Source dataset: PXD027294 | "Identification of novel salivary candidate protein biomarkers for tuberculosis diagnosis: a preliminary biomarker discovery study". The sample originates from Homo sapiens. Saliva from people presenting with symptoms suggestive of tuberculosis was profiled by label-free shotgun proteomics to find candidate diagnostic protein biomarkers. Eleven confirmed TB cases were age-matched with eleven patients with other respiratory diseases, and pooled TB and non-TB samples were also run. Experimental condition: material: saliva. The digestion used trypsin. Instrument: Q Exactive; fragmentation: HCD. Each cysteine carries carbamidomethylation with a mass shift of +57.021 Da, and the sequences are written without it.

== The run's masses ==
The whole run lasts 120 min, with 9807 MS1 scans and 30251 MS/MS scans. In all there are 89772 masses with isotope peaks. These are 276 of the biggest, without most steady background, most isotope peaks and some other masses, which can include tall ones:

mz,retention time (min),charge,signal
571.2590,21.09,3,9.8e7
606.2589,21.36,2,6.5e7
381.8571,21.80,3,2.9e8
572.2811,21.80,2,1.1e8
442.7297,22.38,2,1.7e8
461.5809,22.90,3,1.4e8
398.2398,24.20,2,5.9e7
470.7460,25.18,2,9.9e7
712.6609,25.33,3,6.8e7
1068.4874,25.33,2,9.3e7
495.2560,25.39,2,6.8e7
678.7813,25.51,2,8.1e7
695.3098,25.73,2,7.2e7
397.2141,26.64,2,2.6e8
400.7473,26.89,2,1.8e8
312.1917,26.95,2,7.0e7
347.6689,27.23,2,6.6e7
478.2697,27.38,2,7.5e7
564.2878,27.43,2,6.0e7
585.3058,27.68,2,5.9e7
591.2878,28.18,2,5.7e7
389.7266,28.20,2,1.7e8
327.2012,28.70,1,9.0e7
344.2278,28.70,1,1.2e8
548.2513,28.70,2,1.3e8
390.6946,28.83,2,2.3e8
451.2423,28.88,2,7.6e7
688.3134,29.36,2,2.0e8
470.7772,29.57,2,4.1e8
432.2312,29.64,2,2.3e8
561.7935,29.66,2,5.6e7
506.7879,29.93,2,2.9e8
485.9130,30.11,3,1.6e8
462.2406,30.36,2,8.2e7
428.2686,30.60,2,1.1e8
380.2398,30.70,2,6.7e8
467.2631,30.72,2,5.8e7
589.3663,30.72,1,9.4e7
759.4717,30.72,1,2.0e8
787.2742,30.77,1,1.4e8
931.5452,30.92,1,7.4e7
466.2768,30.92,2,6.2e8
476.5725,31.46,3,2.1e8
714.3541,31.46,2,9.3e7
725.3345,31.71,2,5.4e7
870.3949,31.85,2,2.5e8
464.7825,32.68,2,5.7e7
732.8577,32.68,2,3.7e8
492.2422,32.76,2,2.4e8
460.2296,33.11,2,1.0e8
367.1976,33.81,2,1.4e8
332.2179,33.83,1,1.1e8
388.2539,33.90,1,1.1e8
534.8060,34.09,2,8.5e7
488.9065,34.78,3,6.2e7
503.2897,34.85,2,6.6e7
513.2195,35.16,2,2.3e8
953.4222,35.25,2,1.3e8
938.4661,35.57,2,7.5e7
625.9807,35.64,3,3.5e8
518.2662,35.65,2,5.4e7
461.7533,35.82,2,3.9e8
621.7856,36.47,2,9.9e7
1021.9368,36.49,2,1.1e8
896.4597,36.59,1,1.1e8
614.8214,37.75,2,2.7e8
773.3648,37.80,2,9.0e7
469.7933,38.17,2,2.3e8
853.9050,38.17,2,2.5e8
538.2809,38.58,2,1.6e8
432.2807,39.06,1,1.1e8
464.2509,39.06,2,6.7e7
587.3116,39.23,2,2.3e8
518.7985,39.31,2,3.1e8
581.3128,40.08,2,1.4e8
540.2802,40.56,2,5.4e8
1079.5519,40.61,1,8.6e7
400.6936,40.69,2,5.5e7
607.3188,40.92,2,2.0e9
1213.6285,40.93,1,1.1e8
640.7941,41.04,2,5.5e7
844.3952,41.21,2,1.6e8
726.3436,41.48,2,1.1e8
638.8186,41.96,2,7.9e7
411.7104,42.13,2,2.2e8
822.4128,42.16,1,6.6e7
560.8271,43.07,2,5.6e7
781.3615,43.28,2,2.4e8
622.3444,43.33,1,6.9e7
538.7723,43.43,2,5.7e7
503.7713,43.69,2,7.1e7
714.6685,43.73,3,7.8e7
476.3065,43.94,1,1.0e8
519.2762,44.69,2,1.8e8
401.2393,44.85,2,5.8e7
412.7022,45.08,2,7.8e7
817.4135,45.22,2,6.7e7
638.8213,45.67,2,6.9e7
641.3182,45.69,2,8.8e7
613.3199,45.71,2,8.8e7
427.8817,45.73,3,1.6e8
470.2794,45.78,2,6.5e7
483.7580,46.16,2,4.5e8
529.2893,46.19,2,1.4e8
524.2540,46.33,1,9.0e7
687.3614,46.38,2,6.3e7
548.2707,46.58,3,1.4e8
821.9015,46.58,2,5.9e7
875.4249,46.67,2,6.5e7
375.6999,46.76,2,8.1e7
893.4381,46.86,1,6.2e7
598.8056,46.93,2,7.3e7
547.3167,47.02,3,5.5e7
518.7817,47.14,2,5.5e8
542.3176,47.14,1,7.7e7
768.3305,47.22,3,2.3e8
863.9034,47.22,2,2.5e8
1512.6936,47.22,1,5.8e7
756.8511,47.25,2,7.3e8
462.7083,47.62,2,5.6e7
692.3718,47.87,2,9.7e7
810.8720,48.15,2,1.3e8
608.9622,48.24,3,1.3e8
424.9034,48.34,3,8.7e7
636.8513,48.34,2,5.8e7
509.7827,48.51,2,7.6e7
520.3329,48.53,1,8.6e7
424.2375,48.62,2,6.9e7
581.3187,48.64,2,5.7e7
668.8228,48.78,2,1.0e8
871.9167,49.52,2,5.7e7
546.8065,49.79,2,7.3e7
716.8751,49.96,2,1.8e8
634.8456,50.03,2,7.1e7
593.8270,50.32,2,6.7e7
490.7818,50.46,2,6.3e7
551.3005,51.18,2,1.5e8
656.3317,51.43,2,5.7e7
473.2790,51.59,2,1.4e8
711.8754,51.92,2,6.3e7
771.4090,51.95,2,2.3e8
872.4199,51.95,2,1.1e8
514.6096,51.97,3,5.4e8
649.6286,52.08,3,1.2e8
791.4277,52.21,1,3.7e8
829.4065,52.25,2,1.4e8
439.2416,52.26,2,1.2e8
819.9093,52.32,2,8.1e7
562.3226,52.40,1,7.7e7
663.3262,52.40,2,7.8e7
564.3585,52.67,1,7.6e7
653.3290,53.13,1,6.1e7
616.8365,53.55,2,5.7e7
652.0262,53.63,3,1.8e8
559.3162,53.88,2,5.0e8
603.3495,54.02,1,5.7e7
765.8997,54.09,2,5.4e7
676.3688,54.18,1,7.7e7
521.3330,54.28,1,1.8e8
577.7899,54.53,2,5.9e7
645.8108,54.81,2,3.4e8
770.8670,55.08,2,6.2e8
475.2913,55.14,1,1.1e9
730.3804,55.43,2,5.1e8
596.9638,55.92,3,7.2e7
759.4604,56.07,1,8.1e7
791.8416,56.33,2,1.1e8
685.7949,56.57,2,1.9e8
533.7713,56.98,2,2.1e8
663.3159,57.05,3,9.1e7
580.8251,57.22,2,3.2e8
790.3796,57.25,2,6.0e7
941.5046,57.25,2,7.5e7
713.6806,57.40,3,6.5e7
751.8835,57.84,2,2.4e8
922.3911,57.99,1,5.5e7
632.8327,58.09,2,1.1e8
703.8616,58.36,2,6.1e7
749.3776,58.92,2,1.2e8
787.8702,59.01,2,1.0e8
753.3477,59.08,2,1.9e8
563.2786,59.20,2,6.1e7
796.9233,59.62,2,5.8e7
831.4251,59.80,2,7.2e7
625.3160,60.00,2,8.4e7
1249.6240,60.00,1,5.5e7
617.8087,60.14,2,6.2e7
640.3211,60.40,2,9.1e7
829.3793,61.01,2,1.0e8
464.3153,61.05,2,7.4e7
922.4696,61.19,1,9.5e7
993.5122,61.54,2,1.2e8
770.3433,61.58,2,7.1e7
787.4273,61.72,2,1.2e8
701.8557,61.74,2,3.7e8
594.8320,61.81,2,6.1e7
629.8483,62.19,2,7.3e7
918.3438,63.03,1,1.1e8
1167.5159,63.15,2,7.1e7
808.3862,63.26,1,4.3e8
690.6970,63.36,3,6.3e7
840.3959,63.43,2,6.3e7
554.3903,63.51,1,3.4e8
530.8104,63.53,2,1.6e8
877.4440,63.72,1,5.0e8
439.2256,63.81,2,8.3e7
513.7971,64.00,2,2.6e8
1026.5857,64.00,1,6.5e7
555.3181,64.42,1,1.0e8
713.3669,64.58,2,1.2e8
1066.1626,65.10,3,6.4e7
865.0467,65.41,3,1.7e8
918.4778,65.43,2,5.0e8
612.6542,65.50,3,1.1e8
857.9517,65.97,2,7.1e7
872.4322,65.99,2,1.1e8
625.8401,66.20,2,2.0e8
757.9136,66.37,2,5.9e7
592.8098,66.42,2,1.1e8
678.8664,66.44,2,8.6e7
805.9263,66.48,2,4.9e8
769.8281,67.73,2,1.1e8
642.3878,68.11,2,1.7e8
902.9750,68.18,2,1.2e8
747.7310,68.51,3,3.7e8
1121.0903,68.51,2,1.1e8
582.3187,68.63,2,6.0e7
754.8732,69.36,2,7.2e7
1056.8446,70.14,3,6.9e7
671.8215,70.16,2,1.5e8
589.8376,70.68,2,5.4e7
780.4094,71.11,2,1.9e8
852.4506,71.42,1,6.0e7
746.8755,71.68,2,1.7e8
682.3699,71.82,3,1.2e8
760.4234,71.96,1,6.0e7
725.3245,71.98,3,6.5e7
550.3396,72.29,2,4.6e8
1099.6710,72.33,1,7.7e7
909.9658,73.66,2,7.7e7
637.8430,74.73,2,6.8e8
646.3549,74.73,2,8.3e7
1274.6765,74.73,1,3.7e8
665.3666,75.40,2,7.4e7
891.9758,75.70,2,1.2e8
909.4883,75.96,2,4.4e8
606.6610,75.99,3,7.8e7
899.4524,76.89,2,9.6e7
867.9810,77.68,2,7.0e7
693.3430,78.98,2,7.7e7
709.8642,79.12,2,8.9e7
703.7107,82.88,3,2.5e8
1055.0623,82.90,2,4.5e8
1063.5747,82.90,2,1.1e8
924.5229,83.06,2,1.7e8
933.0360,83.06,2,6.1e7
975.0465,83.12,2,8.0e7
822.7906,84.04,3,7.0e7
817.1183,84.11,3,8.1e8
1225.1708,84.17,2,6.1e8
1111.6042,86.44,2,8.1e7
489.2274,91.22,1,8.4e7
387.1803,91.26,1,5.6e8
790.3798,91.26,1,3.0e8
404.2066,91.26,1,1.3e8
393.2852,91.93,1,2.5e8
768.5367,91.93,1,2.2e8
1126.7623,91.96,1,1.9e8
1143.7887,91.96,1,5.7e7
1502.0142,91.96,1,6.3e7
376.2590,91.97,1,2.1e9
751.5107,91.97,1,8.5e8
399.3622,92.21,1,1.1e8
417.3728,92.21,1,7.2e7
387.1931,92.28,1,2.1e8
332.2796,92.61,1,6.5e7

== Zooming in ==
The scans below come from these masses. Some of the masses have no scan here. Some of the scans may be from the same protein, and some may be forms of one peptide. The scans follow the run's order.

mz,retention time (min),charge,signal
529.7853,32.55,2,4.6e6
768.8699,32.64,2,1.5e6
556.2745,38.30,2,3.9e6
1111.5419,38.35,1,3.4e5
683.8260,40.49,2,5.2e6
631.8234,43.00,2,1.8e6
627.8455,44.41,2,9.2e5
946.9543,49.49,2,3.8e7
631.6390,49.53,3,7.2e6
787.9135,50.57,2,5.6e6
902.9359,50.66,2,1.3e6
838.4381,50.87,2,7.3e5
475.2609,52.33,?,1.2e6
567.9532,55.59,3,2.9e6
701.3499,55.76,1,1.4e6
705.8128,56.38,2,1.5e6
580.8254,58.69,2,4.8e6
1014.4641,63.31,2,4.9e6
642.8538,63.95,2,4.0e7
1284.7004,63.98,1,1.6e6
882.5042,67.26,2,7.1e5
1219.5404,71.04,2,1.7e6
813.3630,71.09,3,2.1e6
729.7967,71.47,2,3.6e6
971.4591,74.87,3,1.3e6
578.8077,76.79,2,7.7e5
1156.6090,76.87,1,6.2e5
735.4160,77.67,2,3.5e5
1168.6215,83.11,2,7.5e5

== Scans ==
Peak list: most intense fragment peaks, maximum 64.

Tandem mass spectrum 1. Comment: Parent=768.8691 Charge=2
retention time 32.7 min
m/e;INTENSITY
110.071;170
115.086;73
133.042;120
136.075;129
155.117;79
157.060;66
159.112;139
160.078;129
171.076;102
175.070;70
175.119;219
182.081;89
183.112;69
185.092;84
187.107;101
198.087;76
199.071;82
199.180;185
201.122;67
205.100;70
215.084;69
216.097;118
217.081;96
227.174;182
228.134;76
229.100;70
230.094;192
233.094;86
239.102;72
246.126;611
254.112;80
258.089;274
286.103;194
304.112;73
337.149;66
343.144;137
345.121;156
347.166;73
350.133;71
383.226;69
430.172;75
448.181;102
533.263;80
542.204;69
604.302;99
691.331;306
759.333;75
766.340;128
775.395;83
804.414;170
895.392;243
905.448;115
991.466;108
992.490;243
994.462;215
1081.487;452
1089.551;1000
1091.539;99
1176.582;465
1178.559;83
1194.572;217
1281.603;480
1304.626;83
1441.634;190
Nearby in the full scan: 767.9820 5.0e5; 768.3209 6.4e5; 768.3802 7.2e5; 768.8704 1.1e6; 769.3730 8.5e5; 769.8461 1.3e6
Identified fragments: {"175.119": "y1 +R", "347.166": "y3 +GD", "533.263": "y5 +SV", "604.302": "y6 +A", "691.331": "y7 +S", "804.414": "y8 +L", "905.448": "y9 +T", "992.490": "y10 +S", "1089.551": "y11 +P", "1176.582": "y12 +S", "1304.626": "y13 +Q", "233.094": "b2 +MT", "448.181": "b4 +QS", "215.084": "b2-H2O", "343.144": "b3-H2O", "430.172": "b4-H2O", "205.100": "a2"}
Leading candidate: MTQSPSTLSASVGDR (confidence 0.99)
Protein: Immunoglobulin kappa light chain (P0DOX7) (or a close relative)

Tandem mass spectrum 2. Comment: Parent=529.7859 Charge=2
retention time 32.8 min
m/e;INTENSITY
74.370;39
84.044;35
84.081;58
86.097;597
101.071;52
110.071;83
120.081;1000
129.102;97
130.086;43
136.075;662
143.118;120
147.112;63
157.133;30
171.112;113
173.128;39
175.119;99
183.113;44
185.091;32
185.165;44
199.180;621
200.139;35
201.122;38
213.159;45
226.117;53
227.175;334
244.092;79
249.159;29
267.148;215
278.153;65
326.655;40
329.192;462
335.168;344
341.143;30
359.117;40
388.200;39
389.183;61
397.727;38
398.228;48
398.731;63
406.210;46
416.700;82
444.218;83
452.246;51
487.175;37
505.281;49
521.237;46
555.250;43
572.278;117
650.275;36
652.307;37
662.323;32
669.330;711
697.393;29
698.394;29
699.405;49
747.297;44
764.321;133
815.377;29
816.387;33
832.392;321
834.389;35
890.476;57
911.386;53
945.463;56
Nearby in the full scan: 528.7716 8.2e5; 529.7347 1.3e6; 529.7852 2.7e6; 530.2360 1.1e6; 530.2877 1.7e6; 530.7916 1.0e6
Identified fragments: {"175.119": "y1 +R", "329.192": "y3 +GP", "444.218": "y4 +D", "572.278": "y5 +Q", "669.330": "y6 +P", "335.168": "y6²⁺", "832.392": "y7 +Y", "416.700": "y7²⁺", "227.175": "b2 +LL", "555.250": "y5-NH3", "652.307": "y6-NH3", "326.655": "y6-NH3²⁺", "199.180": "a2", "226.117": "PQ internal", "244.092": "QD internal", "341.143": "PQD internal", "389.183": "YPQ internal", "84.044": "imm Q-NH3", "86.097": "imm L/I", "101.071": "imm Q", "136.075": "imm Y"}
Leading candidate: LLYPQDGPR (confidence 0.99)
Protein: Prosaposin (PSAP, P07602)

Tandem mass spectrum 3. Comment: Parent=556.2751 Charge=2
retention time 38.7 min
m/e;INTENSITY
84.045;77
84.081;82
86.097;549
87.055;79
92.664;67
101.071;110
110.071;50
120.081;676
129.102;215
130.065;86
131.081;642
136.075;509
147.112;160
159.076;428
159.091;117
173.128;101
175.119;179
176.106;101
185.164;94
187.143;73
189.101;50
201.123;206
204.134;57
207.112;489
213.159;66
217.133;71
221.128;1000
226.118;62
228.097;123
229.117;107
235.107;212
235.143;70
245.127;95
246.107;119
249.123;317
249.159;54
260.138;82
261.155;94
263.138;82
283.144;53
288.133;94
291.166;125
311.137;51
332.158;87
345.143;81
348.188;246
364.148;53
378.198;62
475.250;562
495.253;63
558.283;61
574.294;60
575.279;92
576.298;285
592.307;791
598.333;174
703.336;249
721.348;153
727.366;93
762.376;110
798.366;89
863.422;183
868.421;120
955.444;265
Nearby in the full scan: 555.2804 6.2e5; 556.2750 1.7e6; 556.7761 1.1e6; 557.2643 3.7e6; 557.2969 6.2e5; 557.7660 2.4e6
Identified fragments: {"147.112": "y1 +K", "204.134": "y2 +G", "291.166": "y3 +S", "378.198": "y4 +S", "475.250": "y5 +P", "576.298": "y6 +T", "762.376": "y7 +W", "863.422": "y8 +T", "249.123": "b2 +TF", "129.102": "y1-H2O", "558.283": "y6-H2O", "332.158": "b3-H2O", "221.128": "a2", "84.081": "imm K-NH3", "120.081": "imm F", "159.091": "imm W"}
Leading candidate: TFTWTPSSGK (confidence 0.99)
Protein: Immunoglobulin heavy constant alpha 1 (IGHA1, P01876) (or a close relative)

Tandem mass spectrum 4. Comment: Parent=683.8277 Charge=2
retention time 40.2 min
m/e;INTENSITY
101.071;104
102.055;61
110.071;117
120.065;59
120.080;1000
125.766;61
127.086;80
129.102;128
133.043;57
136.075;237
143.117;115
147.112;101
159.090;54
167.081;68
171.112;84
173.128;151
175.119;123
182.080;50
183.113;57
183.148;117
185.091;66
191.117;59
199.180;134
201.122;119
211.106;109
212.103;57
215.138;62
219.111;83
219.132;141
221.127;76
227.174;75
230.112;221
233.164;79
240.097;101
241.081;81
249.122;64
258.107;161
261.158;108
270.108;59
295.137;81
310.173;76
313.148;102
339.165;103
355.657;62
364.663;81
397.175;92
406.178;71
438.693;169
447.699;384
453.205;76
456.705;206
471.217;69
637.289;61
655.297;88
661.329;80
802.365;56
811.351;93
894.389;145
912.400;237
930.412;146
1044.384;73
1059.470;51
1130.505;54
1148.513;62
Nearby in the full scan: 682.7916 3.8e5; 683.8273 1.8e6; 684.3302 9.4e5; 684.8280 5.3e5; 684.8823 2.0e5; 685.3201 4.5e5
Identified fragments: {"120.065": "y1 +T", "219.132": "y2 +V", "258.107": "b2 +QE", "930.412": "b9", "1148.513": "b11 +FA", "102.055": "y1-H2O", "201.122": "y2-H2O", "240.097": "b2-H2O", "241.081": "b2-NH3", "811.351": "b8-H2O", "912.400": "b9-H2O", "1059.470": "b10-H2O", "1130.505": "b11-H2O", "101.071": "a1", "230.112": "a2", "295.137": "PSQ-H2O internal", "313.148": "PSQ internal", "471.217": "PSQGT internal", "120.080": "imm F"}
Leading candidate: QEPSQGTTTFAVT (confidence 0.85) or anything else (confidence 0.15)
Protein: Immunoglobulin heavy constant alpha 1 (IGHA1, P01876)

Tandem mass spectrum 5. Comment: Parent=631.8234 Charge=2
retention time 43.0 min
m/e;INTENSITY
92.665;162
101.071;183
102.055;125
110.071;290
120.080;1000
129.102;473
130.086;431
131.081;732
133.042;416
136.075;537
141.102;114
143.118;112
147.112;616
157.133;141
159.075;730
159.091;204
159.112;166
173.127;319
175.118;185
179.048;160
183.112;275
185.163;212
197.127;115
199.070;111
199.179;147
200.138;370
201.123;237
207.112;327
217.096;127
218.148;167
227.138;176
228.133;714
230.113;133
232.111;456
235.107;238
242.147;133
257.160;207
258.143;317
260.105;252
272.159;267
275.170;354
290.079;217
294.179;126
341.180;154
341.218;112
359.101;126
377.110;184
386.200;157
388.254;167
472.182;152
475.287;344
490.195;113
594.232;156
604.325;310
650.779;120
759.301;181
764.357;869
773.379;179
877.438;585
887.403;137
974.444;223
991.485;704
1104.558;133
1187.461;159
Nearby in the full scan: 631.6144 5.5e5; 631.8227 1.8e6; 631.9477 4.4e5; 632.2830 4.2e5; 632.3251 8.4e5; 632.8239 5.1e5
Identified fragments: {"147.112": "y1 +K", "275.170": "y2 +Q", "388.254": "y3 +L", "475.287": "y4 +S", "604.325": "y5 +E", "764.357": "y6 +C", "877.438": "y7 +L", "991.485": "y8 +N", "1104.558": "y9 +L", "159.075": "b2 +SA", "272.159": "b3 +L", "386.200": "b4 +N", "129.102": "y1-H2O", "130.086": "y1-NH3", "257.160": "y2-H2O", "258.143": "y2-NH3", "974.444": "y8-NH3", "131.081": "a2", "341.218": "LNL internal", "359.101": "CES-H2O internal", "377.110": "CES internal", "490.195": "LCES internal", "101.071": "imm Q", "102.055": "imm E", "133.042": "imm C(cam)"}
Leading candidate: SALNLCESLQK (confidence 0.99)
Protein: Prosaposin (PSAP, P07602)

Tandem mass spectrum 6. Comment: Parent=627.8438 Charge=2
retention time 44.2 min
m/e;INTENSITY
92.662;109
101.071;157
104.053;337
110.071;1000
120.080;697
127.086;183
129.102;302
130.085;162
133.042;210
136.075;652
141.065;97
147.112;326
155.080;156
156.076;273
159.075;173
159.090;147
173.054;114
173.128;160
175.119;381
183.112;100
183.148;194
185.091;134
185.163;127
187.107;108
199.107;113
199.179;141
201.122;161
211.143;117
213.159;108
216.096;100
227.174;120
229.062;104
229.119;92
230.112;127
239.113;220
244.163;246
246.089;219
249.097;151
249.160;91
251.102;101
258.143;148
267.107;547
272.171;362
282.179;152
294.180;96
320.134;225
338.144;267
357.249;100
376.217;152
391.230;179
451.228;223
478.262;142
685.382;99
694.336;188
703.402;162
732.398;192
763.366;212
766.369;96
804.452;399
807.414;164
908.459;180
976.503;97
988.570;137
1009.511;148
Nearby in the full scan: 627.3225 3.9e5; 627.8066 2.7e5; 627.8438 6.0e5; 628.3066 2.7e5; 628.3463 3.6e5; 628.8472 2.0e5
Identified fragments: {"147.112": "y1 +K", "376.217": "y3 +TQ", "804.452": "y7", "988.570": "y9 +AL", "267.107": "b2 +HE", "338.144": "b3 +A", "451.228": "b4 +L", "732.398": "b7 +PLA", "129.102": "y1-H2O", "130.085": "y1-NH3", "258.143": "y2-NH3", "249.097": "b2-H2O", "320.134": "b3-H2O", "239.113": "a2", "282.179": "ALP internal", "101.071": "imm Q", "110.071": "imm H", "120.080": "imm F"}
Leading candidate: HEALPLAFTQK (confidence 0.99)
Protein: Immunoglobulin heavy constant alpha 1 (IGHA1, P01876) (or a close relative)

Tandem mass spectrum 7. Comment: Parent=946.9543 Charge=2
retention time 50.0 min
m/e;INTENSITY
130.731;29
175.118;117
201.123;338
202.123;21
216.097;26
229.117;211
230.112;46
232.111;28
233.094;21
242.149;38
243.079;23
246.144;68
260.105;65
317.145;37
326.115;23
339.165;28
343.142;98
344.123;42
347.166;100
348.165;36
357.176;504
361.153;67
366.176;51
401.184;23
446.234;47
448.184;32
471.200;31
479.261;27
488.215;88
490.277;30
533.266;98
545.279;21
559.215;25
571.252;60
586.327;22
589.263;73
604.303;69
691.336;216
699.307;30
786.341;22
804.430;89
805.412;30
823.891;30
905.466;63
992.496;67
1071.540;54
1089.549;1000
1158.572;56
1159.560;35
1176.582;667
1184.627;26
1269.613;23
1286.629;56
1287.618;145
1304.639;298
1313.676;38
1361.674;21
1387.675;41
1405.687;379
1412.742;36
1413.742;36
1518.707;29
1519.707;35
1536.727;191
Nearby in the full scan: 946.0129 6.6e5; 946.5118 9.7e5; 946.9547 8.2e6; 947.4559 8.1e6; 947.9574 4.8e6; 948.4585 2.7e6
Compared with scan 1, the neutral mass is about 356.17 Da heavier. Shared peaks include that scan's y5, y6, y7, y9, y10, y11, y12 and y13. Moved by the same mass: that scan's b2 to 589.263 (b5 here).
Identified fragments: {"175.118": "y1 +R", "347.166": "y3 +GD", "446.234": "y4 +V", "533.266": "y5 +S", "604.303": "y6 +A", "691.336": "y7 +S", "905.466": "y9 +TL", "992.496": "y10 +S", "1089.549": "y11 +P", "545.279": "y11²⁺", "1176.582": "y12 +S", "1304.639": "y13 +Q", "1405.687": "y14 +T", "1536.727": "y15 +M", "229.117": "b2 +DI", "357.176": "b3 +Q", "488.215": "b4 +M", "589.263": "b5 +T", "1071.540": "y11-H2O", "1158.572": "y12-H2O", "1159.560": "y12-NH3", "1286.629": "y13-H2O", "1287.618": "y13-NH3", "1387.675": "y14-H2O", "1518.707": "y15-H2O", "1519.707": "y15-NH3", "823.891": "y16-H2O²⁺", "339.165": "b3-H2O", "571.252": "b5-H2O", "699.307": "b6-H2O", "786.341": "b7-H2O", "201.123": "a2", "216.097": "QS internal", "230.112": "TQ internal", "232.111": "QM-CO internal", "233.094": "MT internal", "242.149": "IQ internal", "260.105": "QM internal", "317.145": "TQS internal", "343.142": "QMT-H2O internal", "361.153": "QMT internal", "448.184": "MTQS internal"}
Leading candidate: DIQMTQSPSTLSASVGDR (confidence 0.99)
Protein: Immunoglobulin kappa light chain (P0DOX7) (or a close relative)

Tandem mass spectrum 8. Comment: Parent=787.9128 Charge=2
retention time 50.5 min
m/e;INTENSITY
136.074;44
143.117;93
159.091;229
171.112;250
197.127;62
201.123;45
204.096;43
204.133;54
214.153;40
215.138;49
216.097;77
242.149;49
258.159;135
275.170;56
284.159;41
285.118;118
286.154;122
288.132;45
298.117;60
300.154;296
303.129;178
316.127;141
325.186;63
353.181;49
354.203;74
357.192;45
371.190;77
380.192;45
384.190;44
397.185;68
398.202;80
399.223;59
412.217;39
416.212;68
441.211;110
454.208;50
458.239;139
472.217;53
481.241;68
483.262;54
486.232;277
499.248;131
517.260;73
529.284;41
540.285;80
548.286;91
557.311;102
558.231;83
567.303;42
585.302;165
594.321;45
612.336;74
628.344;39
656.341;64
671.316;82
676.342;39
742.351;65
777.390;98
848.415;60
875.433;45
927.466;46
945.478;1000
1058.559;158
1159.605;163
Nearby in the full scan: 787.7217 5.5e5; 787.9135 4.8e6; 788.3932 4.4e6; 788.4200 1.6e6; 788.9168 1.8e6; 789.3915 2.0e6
Identified fragments: {"204.133": "y2 +GK", "275.170": "y3 +A", "548.286": "y5 +CL", "676.342": "y6 +Q", "777.390": "y7 +T", "848.415": "y8 +A", "945.478": "y9 +P", "1058.559": "y10 +L", "1159.605": "y11 +T", "303.129": "b3 +SSQ", "416.212": "b4 +L", "517.260": "b5 +T", "380.192": "y7-H2O²⁺", "927.466": "y9-H2O", "628.344": "y12-NH3²⁺", "285.118": "b3-H2O", "398.202": "b4-H2O", "499.248": "b5-H2O", "612.336": "b6-H2O", "242.149": "LAG internal", "558.231": "PATQC internal", "671.316": "PATQCL internal"}
Leading candidate: SSQLTLPATQCLAGK (confidence 0.99)
Protein: Immunoglobulin heavy constant alpha 1 (IGHA1, P01876)

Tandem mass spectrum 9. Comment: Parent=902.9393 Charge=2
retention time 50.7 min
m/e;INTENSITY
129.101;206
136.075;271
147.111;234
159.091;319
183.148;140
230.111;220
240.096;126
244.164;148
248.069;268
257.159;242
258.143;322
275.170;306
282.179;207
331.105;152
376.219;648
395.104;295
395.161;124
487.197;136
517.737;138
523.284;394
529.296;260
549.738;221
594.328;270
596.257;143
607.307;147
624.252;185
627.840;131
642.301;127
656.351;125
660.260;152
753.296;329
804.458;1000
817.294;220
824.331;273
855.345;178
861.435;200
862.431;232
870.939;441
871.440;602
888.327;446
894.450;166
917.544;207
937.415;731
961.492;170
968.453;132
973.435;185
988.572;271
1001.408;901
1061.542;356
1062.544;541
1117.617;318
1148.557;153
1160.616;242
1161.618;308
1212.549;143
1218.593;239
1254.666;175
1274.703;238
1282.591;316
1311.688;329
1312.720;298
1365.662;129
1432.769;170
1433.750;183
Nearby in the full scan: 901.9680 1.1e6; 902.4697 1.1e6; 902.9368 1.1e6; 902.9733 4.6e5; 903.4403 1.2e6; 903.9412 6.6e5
Against scan 6, the neutral mass is about 550.19 Da heavier. Shared peaks include that scan's y1, y3, y7 and y9. Shifted by that mass: that scan's b2 to 817.294 (b7 here), b3 to 888.327 (b8 here), b4 to 1001.408 (b9 here), b7 to 1282.591 (b12 here).
Identified fragments: {"147.111": "y1 +K", "275.170": "y2 +Q", "376.219": "y3 +T", "523.284": "y4 +F", "594.328": "y5 +A", "804.458": "y7 +PL", "917.544": "y8 +L", "988.572": "y9 +A", "1117.617": "y10 +E", "1254.666": "y11 +H", "627.840": "y11²⁺", "1311.688": "y12 +G", "656.351": "y12²⁺", "248.069": "b2 +SC", "395.104": "b3 +M(ox)", "817.294": "b7", "888.327": "b8 +A", "1001.408": "b9 +L", "549.738": "b10²⁺ +P", "1282.591": "b12 +LA", "129.101": "y1-H2O", "257.159": "y2-H2O", "258.143": "y2-NH3", "331.105": "b3-CH4SO", "487.197": "b5-CH4SO", "624.252": "b6-CH4SO", "753.296": "b7-CH4SO", "824.331": "b8-CH4SO", "937.415": "b9-CH4SO", "1218.593": "b12-CH4SO", "1365.662": "b13-CH4SO", "870.939": "precursor-CH4SO²⁺", "230.111": "TQ internal", "282.179": "ALP internal", "871.440": "precursor-CH4SO²⁺+i"}
Leading candidate: SCM(ox)VGHEALPLAFTQK (confidence 0.99)
Protein: Immunoglobulin heavy constant alpha 1 (IGHA1, P01876) (or a close relative)

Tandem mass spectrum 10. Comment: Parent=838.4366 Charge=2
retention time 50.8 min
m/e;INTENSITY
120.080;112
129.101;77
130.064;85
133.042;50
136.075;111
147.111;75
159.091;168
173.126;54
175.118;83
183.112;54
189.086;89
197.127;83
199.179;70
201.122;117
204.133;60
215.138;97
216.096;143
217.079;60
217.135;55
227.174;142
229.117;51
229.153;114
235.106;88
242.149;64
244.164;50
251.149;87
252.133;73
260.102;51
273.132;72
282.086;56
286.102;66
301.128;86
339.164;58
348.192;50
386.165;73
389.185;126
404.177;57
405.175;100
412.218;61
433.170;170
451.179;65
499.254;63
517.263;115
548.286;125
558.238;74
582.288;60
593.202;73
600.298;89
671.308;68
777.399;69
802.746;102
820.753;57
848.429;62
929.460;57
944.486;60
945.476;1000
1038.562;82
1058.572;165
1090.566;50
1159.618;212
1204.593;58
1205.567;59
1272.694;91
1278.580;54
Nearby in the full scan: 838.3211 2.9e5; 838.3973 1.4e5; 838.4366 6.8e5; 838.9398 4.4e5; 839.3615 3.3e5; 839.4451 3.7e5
Relative to scan 8, the neutral mass is about 101.05 Da heavier. The peaks in common include scan 8's y2, y5, y7, y8, y9, y10 and y11. Moved by the same mass: that scan's b3 to 404.177 (b4 here), b4 to 517.263 (b5 here).
Identified fragments: {"147.111": "y1 +K", "204.133": "y2 +G", "548.286": "y5 +CLA", "777.399": "y7 +TQ", "848.429": "y8 +A", "945.476": "y9 +P", "1058.572": "y10 +L", "1159.618": "y11 +T", "1272.694": "y12 +L", "189.086": "b2 +TS", "404.177": "b4 +SQ", "517.263": "b5 +L", "129.101": "y1-H2O", "386.165": "b4-H2O", "499.254": "b5-H2O", "600.298": "b6-H2O", "242.149": "LAG internal", "558.238": "PATQC internal", "133.042": "imm C(cam)"}
Leading candidate: TSSQLTLPATQCLAGK (confidence 0.99)
Protein: Immunoglobulin heavy constant alpha 1 (IGHA1, P01876)

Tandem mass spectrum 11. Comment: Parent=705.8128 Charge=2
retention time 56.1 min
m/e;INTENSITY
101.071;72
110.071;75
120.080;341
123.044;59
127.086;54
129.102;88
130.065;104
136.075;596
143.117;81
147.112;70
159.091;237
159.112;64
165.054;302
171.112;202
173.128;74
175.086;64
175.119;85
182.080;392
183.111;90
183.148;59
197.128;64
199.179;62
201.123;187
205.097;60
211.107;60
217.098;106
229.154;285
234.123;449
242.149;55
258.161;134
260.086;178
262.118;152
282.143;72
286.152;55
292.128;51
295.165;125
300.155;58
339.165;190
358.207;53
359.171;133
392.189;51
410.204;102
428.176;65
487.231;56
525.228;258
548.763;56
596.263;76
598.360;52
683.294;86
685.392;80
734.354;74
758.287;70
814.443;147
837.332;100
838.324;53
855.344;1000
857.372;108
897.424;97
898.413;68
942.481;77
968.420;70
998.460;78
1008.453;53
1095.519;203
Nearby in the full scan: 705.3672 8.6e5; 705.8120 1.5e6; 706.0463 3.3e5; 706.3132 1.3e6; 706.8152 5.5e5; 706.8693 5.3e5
Identified fragments: {"182.080": "y1 +Y", "295.165": "y2 +L", "262.118": "b2 +NF", "359.171": "b3 +P", "857.372": "b8", "234.123": "a2", "260.086": "SGD internal", "282.143": "PPS internal", "410.204": "PPSQ internal", "428.176": "PSQD internal", "525.228": "PPSQD internal", "596.263": "PPSQDA internal", "101.071": "imm Q", "120.080": "imm F", "136.075": "imm Y"}
Leading candidate: NFPPSQDASGDLY (confidence 0.80) or anything else (confidence 0.20)
Protein: Immunoglobulin heavy constant alpha 1 (IGHA1, P01876) (or a close relative), if the peptide is right

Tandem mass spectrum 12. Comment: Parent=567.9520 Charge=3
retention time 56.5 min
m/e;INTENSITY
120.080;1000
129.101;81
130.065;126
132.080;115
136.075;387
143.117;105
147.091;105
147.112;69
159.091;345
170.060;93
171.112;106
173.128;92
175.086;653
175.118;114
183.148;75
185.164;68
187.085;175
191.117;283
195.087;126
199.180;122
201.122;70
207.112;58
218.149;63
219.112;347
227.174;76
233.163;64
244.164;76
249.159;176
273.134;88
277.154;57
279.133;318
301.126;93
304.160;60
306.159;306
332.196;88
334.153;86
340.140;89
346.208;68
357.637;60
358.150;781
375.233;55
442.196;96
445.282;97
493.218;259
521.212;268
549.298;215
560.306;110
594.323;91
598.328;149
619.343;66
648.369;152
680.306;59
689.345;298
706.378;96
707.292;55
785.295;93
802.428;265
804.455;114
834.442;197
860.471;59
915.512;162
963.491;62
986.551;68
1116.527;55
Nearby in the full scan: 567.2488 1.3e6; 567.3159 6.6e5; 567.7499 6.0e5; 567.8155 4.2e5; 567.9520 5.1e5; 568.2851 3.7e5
Identified fragments: {"147.112": "y1 +K", "594.323": "y5", "804.455": "y7 +PL", "357.637": "b6²⁺", "785.295": "b7 +A", "129.101": "y1-H2O", "120.080": "imm F"}
Leading candidate: CMVGHEALPLAFTQK (confidence 0.40) or anything else (confidence 0.60)
Protein: Immunoglobulin heavy constant alpha 1 (IGHA1, P01876) (or a close relative), if the peptide is right

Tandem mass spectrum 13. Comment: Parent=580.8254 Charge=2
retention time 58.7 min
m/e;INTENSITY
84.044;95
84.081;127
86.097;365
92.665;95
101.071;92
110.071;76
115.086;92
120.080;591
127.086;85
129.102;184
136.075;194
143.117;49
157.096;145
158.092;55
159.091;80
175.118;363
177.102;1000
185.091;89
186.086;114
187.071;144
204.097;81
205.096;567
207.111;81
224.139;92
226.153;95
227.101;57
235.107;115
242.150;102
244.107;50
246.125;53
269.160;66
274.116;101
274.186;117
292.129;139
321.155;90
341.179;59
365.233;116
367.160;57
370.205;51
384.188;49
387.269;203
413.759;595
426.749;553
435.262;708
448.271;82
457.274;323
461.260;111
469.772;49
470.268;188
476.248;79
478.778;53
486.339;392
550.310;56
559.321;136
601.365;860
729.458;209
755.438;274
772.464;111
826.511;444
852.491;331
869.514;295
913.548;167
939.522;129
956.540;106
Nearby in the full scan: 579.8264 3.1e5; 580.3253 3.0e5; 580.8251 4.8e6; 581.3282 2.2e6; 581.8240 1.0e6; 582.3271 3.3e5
Identified fragments: {"175.118": "y1 +R", "274.186": "y2 +V", "387.269": "y3 +L", "486.339": "y4 +V", "601.365": "y5 +D", "772.464": "y6 +K(carb)", "869.514": "y7 +P", "435.262": "y7²⁺", "956.540": "y8 +S", "478.778": "y8²⁺", "205.096": "b2 +GF", "292.129": "b3 +S", "158.092": "y1-NH3", "755.438": "y6-NH3", "852.491": "y7-NH3", "426.749": "y7-NH3²⁺", "939.522": "y8-NH3", "469.772": "y8-H2O²⁺", "470.268": "y8-NH3²⁺", "274.116": "b3-H2O", "177.102": "a2", "157.096": "SP-CO internal", "185.091": "SP internal", "207.111": "FS-CO internal", "235.107": "FS internal", "269.160": "PK(carb) internal", "384.188": "PK(carb)D internal", "86.097": "imm L/I", "120.080": "imm F"}
Leading candidate: GFSPK(carb)DVLVR (confidence 0.90)
Protein: Immunoglobulin heavy constant alpha 1 (IGHA1, P01876) (or a close relative)

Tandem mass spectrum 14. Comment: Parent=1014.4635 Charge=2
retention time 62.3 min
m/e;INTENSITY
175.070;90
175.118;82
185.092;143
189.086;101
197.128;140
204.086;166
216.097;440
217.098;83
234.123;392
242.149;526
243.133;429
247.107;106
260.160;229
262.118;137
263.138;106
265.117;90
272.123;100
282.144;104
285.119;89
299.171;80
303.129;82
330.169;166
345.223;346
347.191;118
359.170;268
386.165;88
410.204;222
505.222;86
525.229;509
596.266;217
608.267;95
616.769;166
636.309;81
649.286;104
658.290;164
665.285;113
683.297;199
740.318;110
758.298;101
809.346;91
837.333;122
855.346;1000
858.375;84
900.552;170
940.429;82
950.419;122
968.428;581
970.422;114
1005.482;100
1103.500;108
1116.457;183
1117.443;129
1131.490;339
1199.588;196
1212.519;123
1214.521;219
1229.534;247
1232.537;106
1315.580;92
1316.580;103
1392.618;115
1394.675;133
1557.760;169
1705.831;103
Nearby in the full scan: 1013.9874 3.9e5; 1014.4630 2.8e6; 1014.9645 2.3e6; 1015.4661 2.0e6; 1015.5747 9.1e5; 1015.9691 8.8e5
Identified fragments: {"260.160": "y2 +QL", "347.191": "y3 +S", "636.309": "y6 +TTS", "262.118": "b2 +NF", "359.170": "b3 +P", "1116.457": "b11", "1229.534": "b12 +L", "1392.618": "b13 +Y", "242.149": "y2-H2O", "243.133": "y2-NH3", "330.169": "y3-NH3", "1212.519": "b12-NH3", "234.123": "a2", "216.097": "ASG internal", "282.144": "PPS internal", "285.119": "SSQ-H2O internal", "303.129": "SSQ internal", "410.204": "PPSQ internal", "525.229": "PPSQD internal", "596.266": "PPSQDA internal"}
Leading candidate: NFPPSQDASGDLYTTSSQL (confidence 0.90)
Protein: Immunoglobulin heavy constant alpha 1 (IGHA1, P01876) (or a close relative)

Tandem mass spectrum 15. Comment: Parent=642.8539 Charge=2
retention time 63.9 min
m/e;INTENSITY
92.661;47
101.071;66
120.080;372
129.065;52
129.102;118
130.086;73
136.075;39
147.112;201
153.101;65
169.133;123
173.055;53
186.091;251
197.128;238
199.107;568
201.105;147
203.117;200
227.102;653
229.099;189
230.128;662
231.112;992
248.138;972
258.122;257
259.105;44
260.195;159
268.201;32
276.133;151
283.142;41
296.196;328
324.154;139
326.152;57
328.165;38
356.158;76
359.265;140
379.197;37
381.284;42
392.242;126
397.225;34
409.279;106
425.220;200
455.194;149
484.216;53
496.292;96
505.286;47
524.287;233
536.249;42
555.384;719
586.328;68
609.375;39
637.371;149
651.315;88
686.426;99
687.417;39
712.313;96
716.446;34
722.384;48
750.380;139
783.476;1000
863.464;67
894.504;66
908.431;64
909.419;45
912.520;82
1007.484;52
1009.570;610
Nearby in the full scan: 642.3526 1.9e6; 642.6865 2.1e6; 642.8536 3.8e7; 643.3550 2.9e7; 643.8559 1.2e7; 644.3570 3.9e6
Identified fragments: {"147.112": "y1 +K", "260.195": "y2 +L", "359.265": "y3 +V", "555.384": "y5 +PV", "686.426": "y6 +M", "783.476": "y7 +P", "392.242": "y7²⁺", "912.520": "y8 +E", "1009.570": "y9 +P", "505.286": "y9²⁺", "276.133": "b2 +QF", "129.102": "y1-H2O", "130.086": "y1-NH3", "894.504": "y8-H2O", "258.122": "b2-H2O", "259.105": "b2-NH3", "356.158": "b3-NH3", "484.216": "b4-H2O", "712.313": "b6-H2O", "908.431": "b8-H2O", "909.419": "b8-NH3", "101.071": "a1", "248.138": "a2", "169.133": "PV-CO internal", "197.128": "PV internal", "199.107": "PE-CO internal", "201.105": "PM-CO internal", "227.102": "PE internal", "229.099": "PM internal", "296.196": "PVV internal", "324.154": "PEP internal", "326.152": "PMP internal", "328.165": "MPV internal", "409.279": "PVVL internal", "425.220": "PMPV internal", "455.194": "PEPM internal", "524.287": "PMPVV internal", "637.371": "PMPVVL internal", "651.315": "PEPMPV internal", "120.080": "imm F"}
Leading candidate: QFPEPMPVVLK (confidence 0.99)
Protein: BPI fold-containing family B member 2 (BPIFB2, Q8N4F0)

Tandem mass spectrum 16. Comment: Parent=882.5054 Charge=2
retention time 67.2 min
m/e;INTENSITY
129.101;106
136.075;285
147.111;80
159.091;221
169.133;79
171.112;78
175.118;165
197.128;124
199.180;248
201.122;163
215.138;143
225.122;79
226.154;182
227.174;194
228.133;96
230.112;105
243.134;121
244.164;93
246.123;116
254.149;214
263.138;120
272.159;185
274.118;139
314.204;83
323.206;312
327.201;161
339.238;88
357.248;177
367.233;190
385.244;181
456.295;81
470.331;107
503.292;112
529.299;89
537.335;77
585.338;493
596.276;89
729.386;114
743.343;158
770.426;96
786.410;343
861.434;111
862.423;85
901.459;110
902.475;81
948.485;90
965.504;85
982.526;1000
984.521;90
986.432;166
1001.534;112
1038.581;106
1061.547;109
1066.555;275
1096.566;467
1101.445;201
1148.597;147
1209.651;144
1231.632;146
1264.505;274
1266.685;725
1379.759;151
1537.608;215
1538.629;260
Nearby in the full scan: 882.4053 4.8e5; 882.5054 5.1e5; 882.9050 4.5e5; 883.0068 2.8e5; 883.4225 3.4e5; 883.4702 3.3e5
Identified fragments: {"175.118": "y1 +R", "503.292": "y4 +SQI", "729.386": "y6 +PE", "786.410": "y7 +G", "982.526": "y9 +PV", "1096.566": "y10 +N", "1209.651": "y11 +L", "1266.685": "y12 +G", "1379.759": "y13 +I", "171.112": "b2 +LG", "272.159": "b3 +T", "385.244": "b4 +L", "965.504": "y9-NH3", "254.149": "b3-H2O", "367.233": "b4-H2O", "537.335": "b6-H2O", "244.164": "a3", "357.248": "a4"}
Leading candidate: LGTLIGLNPVGPESQIR (confidence 0.99)
Protein: BPI fold-containing family B member 2 (BPIFB2, Q8N4F0)

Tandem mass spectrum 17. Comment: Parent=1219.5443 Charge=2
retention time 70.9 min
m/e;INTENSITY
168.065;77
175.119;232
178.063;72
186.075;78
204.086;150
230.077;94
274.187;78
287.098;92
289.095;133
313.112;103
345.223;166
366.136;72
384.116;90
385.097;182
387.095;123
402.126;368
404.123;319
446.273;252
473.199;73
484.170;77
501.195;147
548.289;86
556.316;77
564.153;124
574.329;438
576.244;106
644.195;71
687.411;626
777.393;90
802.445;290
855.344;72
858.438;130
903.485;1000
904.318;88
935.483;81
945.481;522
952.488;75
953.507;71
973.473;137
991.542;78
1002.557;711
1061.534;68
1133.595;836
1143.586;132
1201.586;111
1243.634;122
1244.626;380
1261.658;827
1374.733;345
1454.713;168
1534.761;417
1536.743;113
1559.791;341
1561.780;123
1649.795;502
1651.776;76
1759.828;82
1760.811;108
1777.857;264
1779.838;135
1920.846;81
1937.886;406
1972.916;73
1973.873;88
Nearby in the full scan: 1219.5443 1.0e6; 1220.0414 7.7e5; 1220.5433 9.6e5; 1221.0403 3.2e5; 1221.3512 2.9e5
Identified fragments: {"175.119": "y1 +R", "274.187": "y2 +V", "345.223": "y3 +A", "446.273": "y4 +T", "574.329": "y5 +Q", "687.411": "y6 +I", "802.445": "y7 +D", "903.485": "y8 +T", "1002.557": "y9 +V", "1133.595": "y10 +M", "1261.658": "y11 +Q", "1374.733": "y12 +I", "1534.761": "y13 +C", "1649.795": "y14 +D", "1777.857": "y15 +Q", "1937.886": "y16 +C", "230.077": "b2 +DN", "287.098": "b3 +G", "402.126": "b4 +D", "501.195": "b5 +V", "904.318": "b8 +CQD", "556.316": "y5-H2O", "1243.634": "y11-H2O", "1244.626": "y11-NH3", "1759.828": "y15-H2O", "1760.811": "y15-NH3", "1920.846": "y16-NH3", "384.116": "b4-H2O", "385.097": "b4-NH3", "484.170": "b5-NH3", "644.195": "b6-NH3", "473.199": "a5", "289.095": "CQ internal", "404.123": "CQD internal", "564.153": "CQDC internal"}
Leading candidate: DNGDVCQDCIQMVTDIQTAVR (confidence 0.99)
Protein: Prosaposin (PSAP, P07602)

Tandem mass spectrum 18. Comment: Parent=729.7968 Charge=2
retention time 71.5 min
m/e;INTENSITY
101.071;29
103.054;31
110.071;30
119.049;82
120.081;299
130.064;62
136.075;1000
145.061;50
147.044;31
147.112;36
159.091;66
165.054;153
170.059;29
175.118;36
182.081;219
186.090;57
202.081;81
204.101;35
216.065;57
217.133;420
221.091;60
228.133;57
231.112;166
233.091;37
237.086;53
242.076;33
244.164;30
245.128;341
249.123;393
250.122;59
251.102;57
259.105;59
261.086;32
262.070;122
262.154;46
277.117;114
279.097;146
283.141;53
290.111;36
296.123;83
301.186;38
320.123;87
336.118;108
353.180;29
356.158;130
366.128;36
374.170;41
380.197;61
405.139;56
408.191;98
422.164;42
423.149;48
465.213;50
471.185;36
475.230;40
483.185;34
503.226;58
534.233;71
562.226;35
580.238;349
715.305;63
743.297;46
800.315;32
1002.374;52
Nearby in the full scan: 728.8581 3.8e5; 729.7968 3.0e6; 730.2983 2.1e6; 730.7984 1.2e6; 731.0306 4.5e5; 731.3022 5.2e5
Identified fragments: {"182.081": "y1 +Y", "296.123": "y2 +N", "277.117": "b2 +EF", "374.170": "b3 +P", "279.097": "y2-NH3", "366.128": "y3-NH3", "422.164": "y4-H2O", "423.149": "y4-NH3", "259.105": "b2-H2O", "356.158": "b3-H2O", "503.226": "b4-H2O", "249.123": "a2", "145.061": "GS internal", "202.081": "SN internal", "217.133": "FP-CO internal", "221.091": "YG internal", "245.128": "FP internal", "336.118": "YGD internal", "408.191": "PFY internal", "465.213": "PFYG internal", "483.185": "FYGD internal", "580.238": "PFYGD internal", "120.081": "imm F", "136.075": "imm Y"}
Leading candidate: EFPFYGDYGSNY (confidence 0.65) or anything else (confidence 0.35)
Protein: Histatin-1 (HTN1, P15515), if the peptide is right

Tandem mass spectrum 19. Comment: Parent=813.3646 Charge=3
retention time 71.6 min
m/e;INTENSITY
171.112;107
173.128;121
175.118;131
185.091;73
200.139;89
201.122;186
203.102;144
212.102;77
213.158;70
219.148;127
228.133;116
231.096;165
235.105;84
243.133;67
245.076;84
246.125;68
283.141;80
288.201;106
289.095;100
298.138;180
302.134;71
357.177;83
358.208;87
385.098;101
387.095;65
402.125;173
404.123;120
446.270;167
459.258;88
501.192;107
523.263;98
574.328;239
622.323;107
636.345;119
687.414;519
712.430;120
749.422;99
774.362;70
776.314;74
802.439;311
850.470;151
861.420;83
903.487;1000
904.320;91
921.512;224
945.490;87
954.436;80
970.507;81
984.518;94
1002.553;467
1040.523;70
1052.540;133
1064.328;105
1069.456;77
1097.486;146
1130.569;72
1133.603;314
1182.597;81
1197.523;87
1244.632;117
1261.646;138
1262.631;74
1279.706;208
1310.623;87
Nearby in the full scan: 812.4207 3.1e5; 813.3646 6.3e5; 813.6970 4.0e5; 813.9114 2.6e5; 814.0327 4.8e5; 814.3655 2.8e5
Same neutral mass as scan 17, at another charge. Shared peaks include scan 17's y4, y5, y6, y7, y8, y9, y10 and y11.
Identified fragments: {"175.118": "y1 +R", "446.270": "y4 +TAV", "574.328": "y5 +Q", "687.414": "y6 +I", "802.439": "y7 +D", "903.487": "y8 +T", "1002.553": "y9 +V", "1133.603": "y10 +M", "1261.646": "y11 +Q", "402.125": "b4", "501.192": "b5 +V", "1064.328": "b9", "1244.632": "y11-NH3", "622.323": "y11-H2O²⁺", "385.098": "b4-NH3", "171.112": "AV internal", "173.128": "VT-CO internal", "201.122": "VT internal", "289.095": "CQ internal", "357.177": "DIQ internal", "404.123": "CQD internal"}
Leading candidate: DNGDVCQDCIQMVTDIQTAVR (confidence 0.99)
Protein: Prosaposin (PSAP, P07602)

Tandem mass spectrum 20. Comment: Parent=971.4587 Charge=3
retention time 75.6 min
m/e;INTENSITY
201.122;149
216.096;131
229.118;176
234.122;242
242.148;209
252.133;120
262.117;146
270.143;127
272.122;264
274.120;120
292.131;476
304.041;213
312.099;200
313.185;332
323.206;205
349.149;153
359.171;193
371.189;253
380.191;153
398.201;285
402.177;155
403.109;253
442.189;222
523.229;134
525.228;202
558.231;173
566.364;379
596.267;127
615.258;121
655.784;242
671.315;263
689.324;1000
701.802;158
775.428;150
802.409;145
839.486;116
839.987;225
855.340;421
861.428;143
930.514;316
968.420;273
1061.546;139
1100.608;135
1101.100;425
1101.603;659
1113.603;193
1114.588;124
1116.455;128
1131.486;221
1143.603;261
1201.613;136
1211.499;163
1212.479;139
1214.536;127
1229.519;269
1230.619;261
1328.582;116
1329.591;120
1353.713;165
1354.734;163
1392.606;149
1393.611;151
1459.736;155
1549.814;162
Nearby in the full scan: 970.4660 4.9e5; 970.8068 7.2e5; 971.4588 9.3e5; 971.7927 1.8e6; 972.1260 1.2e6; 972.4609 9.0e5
Against scan 14, this peptide measures about 884.44 Da heavier. Recurring here: that scan's b2, b3, b11, b12 and b13.
Identified fragments: {"292.131": "y2 +CL", "689.324": "y6", "802.409": "y7 +L", "262.117": "b2 +NF", "359.171": "b3 +P", "671.315": "b6 +PSQ", "1116.455": "b11", "1229.519": "b12 +L", "1392.606": "b13 +Y", "274.120": "y2-H2O", "402.177": "y3-H2O", "234.122": "a2", "216.096": "ASG internal", "252.133": "PAT-H2O internal", "270.143": "PAT internal", "398.201": "PATQ internal", "525.228": "PPSQD internal", "558.231": "PATQC internal", "596.267": "PPSQDA internal", "1393.611": "b13+i"}
Leading candidate: NFPPSQDASGDLYTTSSQLTLPATQCL (confidence 0.90)
Protein: Immunoglobulin heavy constant alpha 1 (IGHA1, P01876)

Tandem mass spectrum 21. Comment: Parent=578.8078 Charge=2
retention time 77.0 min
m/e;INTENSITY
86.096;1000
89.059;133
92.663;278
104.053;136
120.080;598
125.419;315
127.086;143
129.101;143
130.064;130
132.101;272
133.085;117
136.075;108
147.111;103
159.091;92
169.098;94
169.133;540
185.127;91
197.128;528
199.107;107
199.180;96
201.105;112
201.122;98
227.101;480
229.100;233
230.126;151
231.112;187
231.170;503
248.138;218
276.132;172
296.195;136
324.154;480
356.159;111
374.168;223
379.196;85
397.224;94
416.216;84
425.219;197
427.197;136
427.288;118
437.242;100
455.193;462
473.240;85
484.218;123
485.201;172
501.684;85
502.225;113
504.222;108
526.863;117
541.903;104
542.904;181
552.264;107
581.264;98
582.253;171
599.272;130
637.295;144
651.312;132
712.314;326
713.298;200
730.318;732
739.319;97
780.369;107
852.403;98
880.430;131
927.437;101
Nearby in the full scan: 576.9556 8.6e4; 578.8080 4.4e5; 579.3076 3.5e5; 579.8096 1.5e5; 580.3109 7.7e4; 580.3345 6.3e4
Against scan 15, the neutral mass is about 128.09 Da lighter. Recurring here: scan 15's b2. Shifted by that mass: scan 15's y2 to 132.101 (y1 here), y3 to 231.170 (y2 here), y5 to 427.288 (y4 here).
Identified fragments: {"132.101": "y1 +L", "231.170": "y2 +V", "427.288": "y4 +PV", "276.132": "b2 +QF", "502.225": "b4 +PE", "599.272": "b5 +P", "730.318": "b6 +M", "356.159": "b3-NH3", "484.218": "b4-H2O", "485.201": "b4-NH3", "581.264": "b5-H2O", "582.253": "b5-NH3", "712.314": "b6-H2O", "713.298": "b6-NH3", "248.138": "a2", "296.195": "PVV internal", "324.154": "PEP internal", "374.168": "FPE internal", "425.219": "PMPV internal", "455.193": "PEPM internal", "651.312": "PEPMPV internal", "86.096": "imm L/I", "104.053": "imm M", "120.080": "imm F"}
Leading candidate: QFPEPMPVVL (confidence 0.99)
Protein: BPI fold-containing family B member 2 (BPIFB2, Q8N4F0)

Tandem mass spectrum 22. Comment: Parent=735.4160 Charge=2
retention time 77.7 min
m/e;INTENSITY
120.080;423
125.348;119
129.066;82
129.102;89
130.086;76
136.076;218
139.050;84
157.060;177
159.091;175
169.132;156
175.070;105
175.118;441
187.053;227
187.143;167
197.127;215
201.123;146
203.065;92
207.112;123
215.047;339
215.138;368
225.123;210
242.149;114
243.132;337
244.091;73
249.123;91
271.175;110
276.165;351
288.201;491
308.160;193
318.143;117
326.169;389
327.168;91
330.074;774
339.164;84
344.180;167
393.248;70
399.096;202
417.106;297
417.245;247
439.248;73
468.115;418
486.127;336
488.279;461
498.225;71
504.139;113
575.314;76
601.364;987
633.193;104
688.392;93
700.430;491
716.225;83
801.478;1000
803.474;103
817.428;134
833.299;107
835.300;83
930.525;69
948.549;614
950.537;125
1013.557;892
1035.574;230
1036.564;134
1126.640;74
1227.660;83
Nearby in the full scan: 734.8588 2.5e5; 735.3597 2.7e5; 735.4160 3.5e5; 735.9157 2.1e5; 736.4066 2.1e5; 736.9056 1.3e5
Identified fragments: {"175.118": "y1 +R", "276.165": "y2 +T", "575.314": "y5 +LAD", "688.392": "y6 +L", "1013.557": "y9 +PVE", "1126.640": "y10 +L", "243.132": "b2 +EL", "344.180": "b3 +T", "225.123": "b2-H2O", "326.169": "b3-H2O", "439.248": "b4-H2O", "215.138": "a2"}
Leading candidate: ELTLPVELLADTR (confidence 0.99)
Protein: BPI fold-containing family B member 2 (BPIFB2, Q8N4F0)

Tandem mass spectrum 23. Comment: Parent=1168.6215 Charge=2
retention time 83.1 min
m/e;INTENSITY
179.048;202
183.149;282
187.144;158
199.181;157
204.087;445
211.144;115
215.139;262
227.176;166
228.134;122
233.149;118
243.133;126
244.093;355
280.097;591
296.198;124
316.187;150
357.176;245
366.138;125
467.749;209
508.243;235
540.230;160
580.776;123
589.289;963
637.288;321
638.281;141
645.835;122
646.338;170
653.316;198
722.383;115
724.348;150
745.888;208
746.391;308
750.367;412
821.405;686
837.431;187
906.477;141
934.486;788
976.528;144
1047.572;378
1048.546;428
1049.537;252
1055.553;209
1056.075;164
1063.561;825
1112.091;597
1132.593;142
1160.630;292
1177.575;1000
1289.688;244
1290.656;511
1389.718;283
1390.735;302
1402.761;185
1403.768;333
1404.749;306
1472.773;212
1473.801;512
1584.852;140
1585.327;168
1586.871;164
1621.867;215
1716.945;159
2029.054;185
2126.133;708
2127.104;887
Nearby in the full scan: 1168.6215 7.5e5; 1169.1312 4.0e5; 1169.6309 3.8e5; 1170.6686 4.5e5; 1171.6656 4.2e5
Identified fragments: {"1289.688": "y11", "1402.761": "y12 +L", "1473.801": "y13 +A", "1586.871": "y14 +L", "2029.054": "y18", "2126.133": "y19 +P", "1063.561": "y19²⁺", "1112.091": "y20²⁺ +P", "211.144": "b2 +LP", "750.367": "b7", "934.486": "b9 +LA", "1047.572": "b10 +L", "1290.656": "b12 +NE", "1716.945": "b16", "183.149": "a2", "316.187": "TLT internal", "357.176": "LNE internal", "508.243": "PPPSE internal", "540.230": "PPSEE internal", "653.316": "PPSEEL internal"}
Leading candidate: LPPPSEELALNELVTLTCLAR (confidence 0.90)
Protein: Immunoglobulin heavy constant alpha 1 (IGHA1, P01876) (or a close relative)

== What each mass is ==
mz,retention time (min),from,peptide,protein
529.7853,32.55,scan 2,LLYPQDGPR,PSAP
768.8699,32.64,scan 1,MTQSPSTLSASVGDR,Immunoglobulin kappa light chain (P0DOX7) (or a close relative)
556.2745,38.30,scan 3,TFTWTPSSGK,IGHA1 (or a close relative)
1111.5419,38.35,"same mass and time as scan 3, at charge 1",TFTWTPSSGK,IGHA1 (or a close relative)
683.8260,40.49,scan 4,QEPSQGTTTFAVT,IGHA1
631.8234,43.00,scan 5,SALNLCESLQK,PSAP
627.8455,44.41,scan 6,HEALPLAFTQK,IGHA1 (or a close relative)
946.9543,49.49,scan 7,DIQMTQSPSTLSASVGDR,Immunoglobulin kappa light chain (P0DOX7) (or a close relative)
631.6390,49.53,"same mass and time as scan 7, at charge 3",DIQMTQSPSTLSASVGDR,Immunoglobulin kappa light chain (P0DOX7) (or a close relative)
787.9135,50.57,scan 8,SSQLTLPATQCLAGK,IGHA1
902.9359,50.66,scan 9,SCM(ox)VGHEALPLAFTQK,IGHA1 (or a close relative)
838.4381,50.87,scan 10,TSSQLTLPATQCLAGK,IGHA1
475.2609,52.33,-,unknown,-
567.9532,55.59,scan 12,CMVGHEALPLAFTQK (only a guess),"IGHA1 (or a close relative), if the peptide is right"
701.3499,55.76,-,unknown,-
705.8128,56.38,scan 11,NFPPSQDASGDLY (uncertain),"IGHA1 (or a close relative), if the peptide is right"
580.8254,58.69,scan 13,GFSPK(carb)DVLVR,IGHA1 (or a close relative)
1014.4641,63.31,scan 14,NFPPSQDASGDLYTTSSQL,IGHA1 (or a close relative)
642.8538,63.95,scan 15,QFPEPMPVVLK,BPIFB2
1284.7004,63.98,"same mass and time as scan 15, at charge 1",QFPEPMPVVLK,BPIFB2
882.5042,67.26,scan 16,LGTLIGLNPVGPESQIR,BPIFB2
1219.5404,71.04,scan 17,DNGDVCQDCIQMVTDIQTAVR,PSAP
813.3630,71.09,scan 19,DNGDVCQDCIQMVTDIQTAVR,PSAP
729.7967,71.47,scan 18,EFPFYGDYGSNY (uncertain),"HTN1, if the peptide is right"
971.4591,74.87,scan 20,NFPPSQDASGDLYTTSSQLTLPATQCL,IGHA1
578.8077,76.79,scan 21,QFPEPMPVVL,BPIFB2
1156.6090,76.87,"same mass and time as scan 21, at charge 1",QFPEPMPVVL,BPIFB2
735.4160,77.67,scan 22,ELTLPVELLADTR,BPIFB2
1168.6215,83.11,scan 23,LPPPSEELALNELVTLTCLAR,IGHA1 (or a close relative)

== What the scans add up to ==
- Scans 1 and 7: 2 peptides of Immunoglobulin kappa light chain (P0DOX7). These scans cover residues 1-18 of its 214 residues. Each could also come from a close relative.
- Scans 2, 5, 17 and 19: 3 peptides of Prosaposin (PSAP, P07602). These scans cover residues 133-143, 178-186 and 193-213 of its 524 residues.
- Scans 3, 4, 6, 8, 9, 10, 13, 14, 20 and 23: 10 peptides of Immunoglobulin heavy constant alpha 1 (IGHA1, P01876). These scans cover residues 52-81, 159-168, 233-263, 283-295 and 312-327 of its 398 residues. 6 of the peptides could also come from a close relative. Scans 11 and 12 may belong here too.
- Scans 15, 16, 21 and 22: 4 peptides of BPI fold-containing family B member 2 (BPIFB2, Q8N4F0). These scans cover residues 109-121, 188-204 and 307-317 of its 458 residues.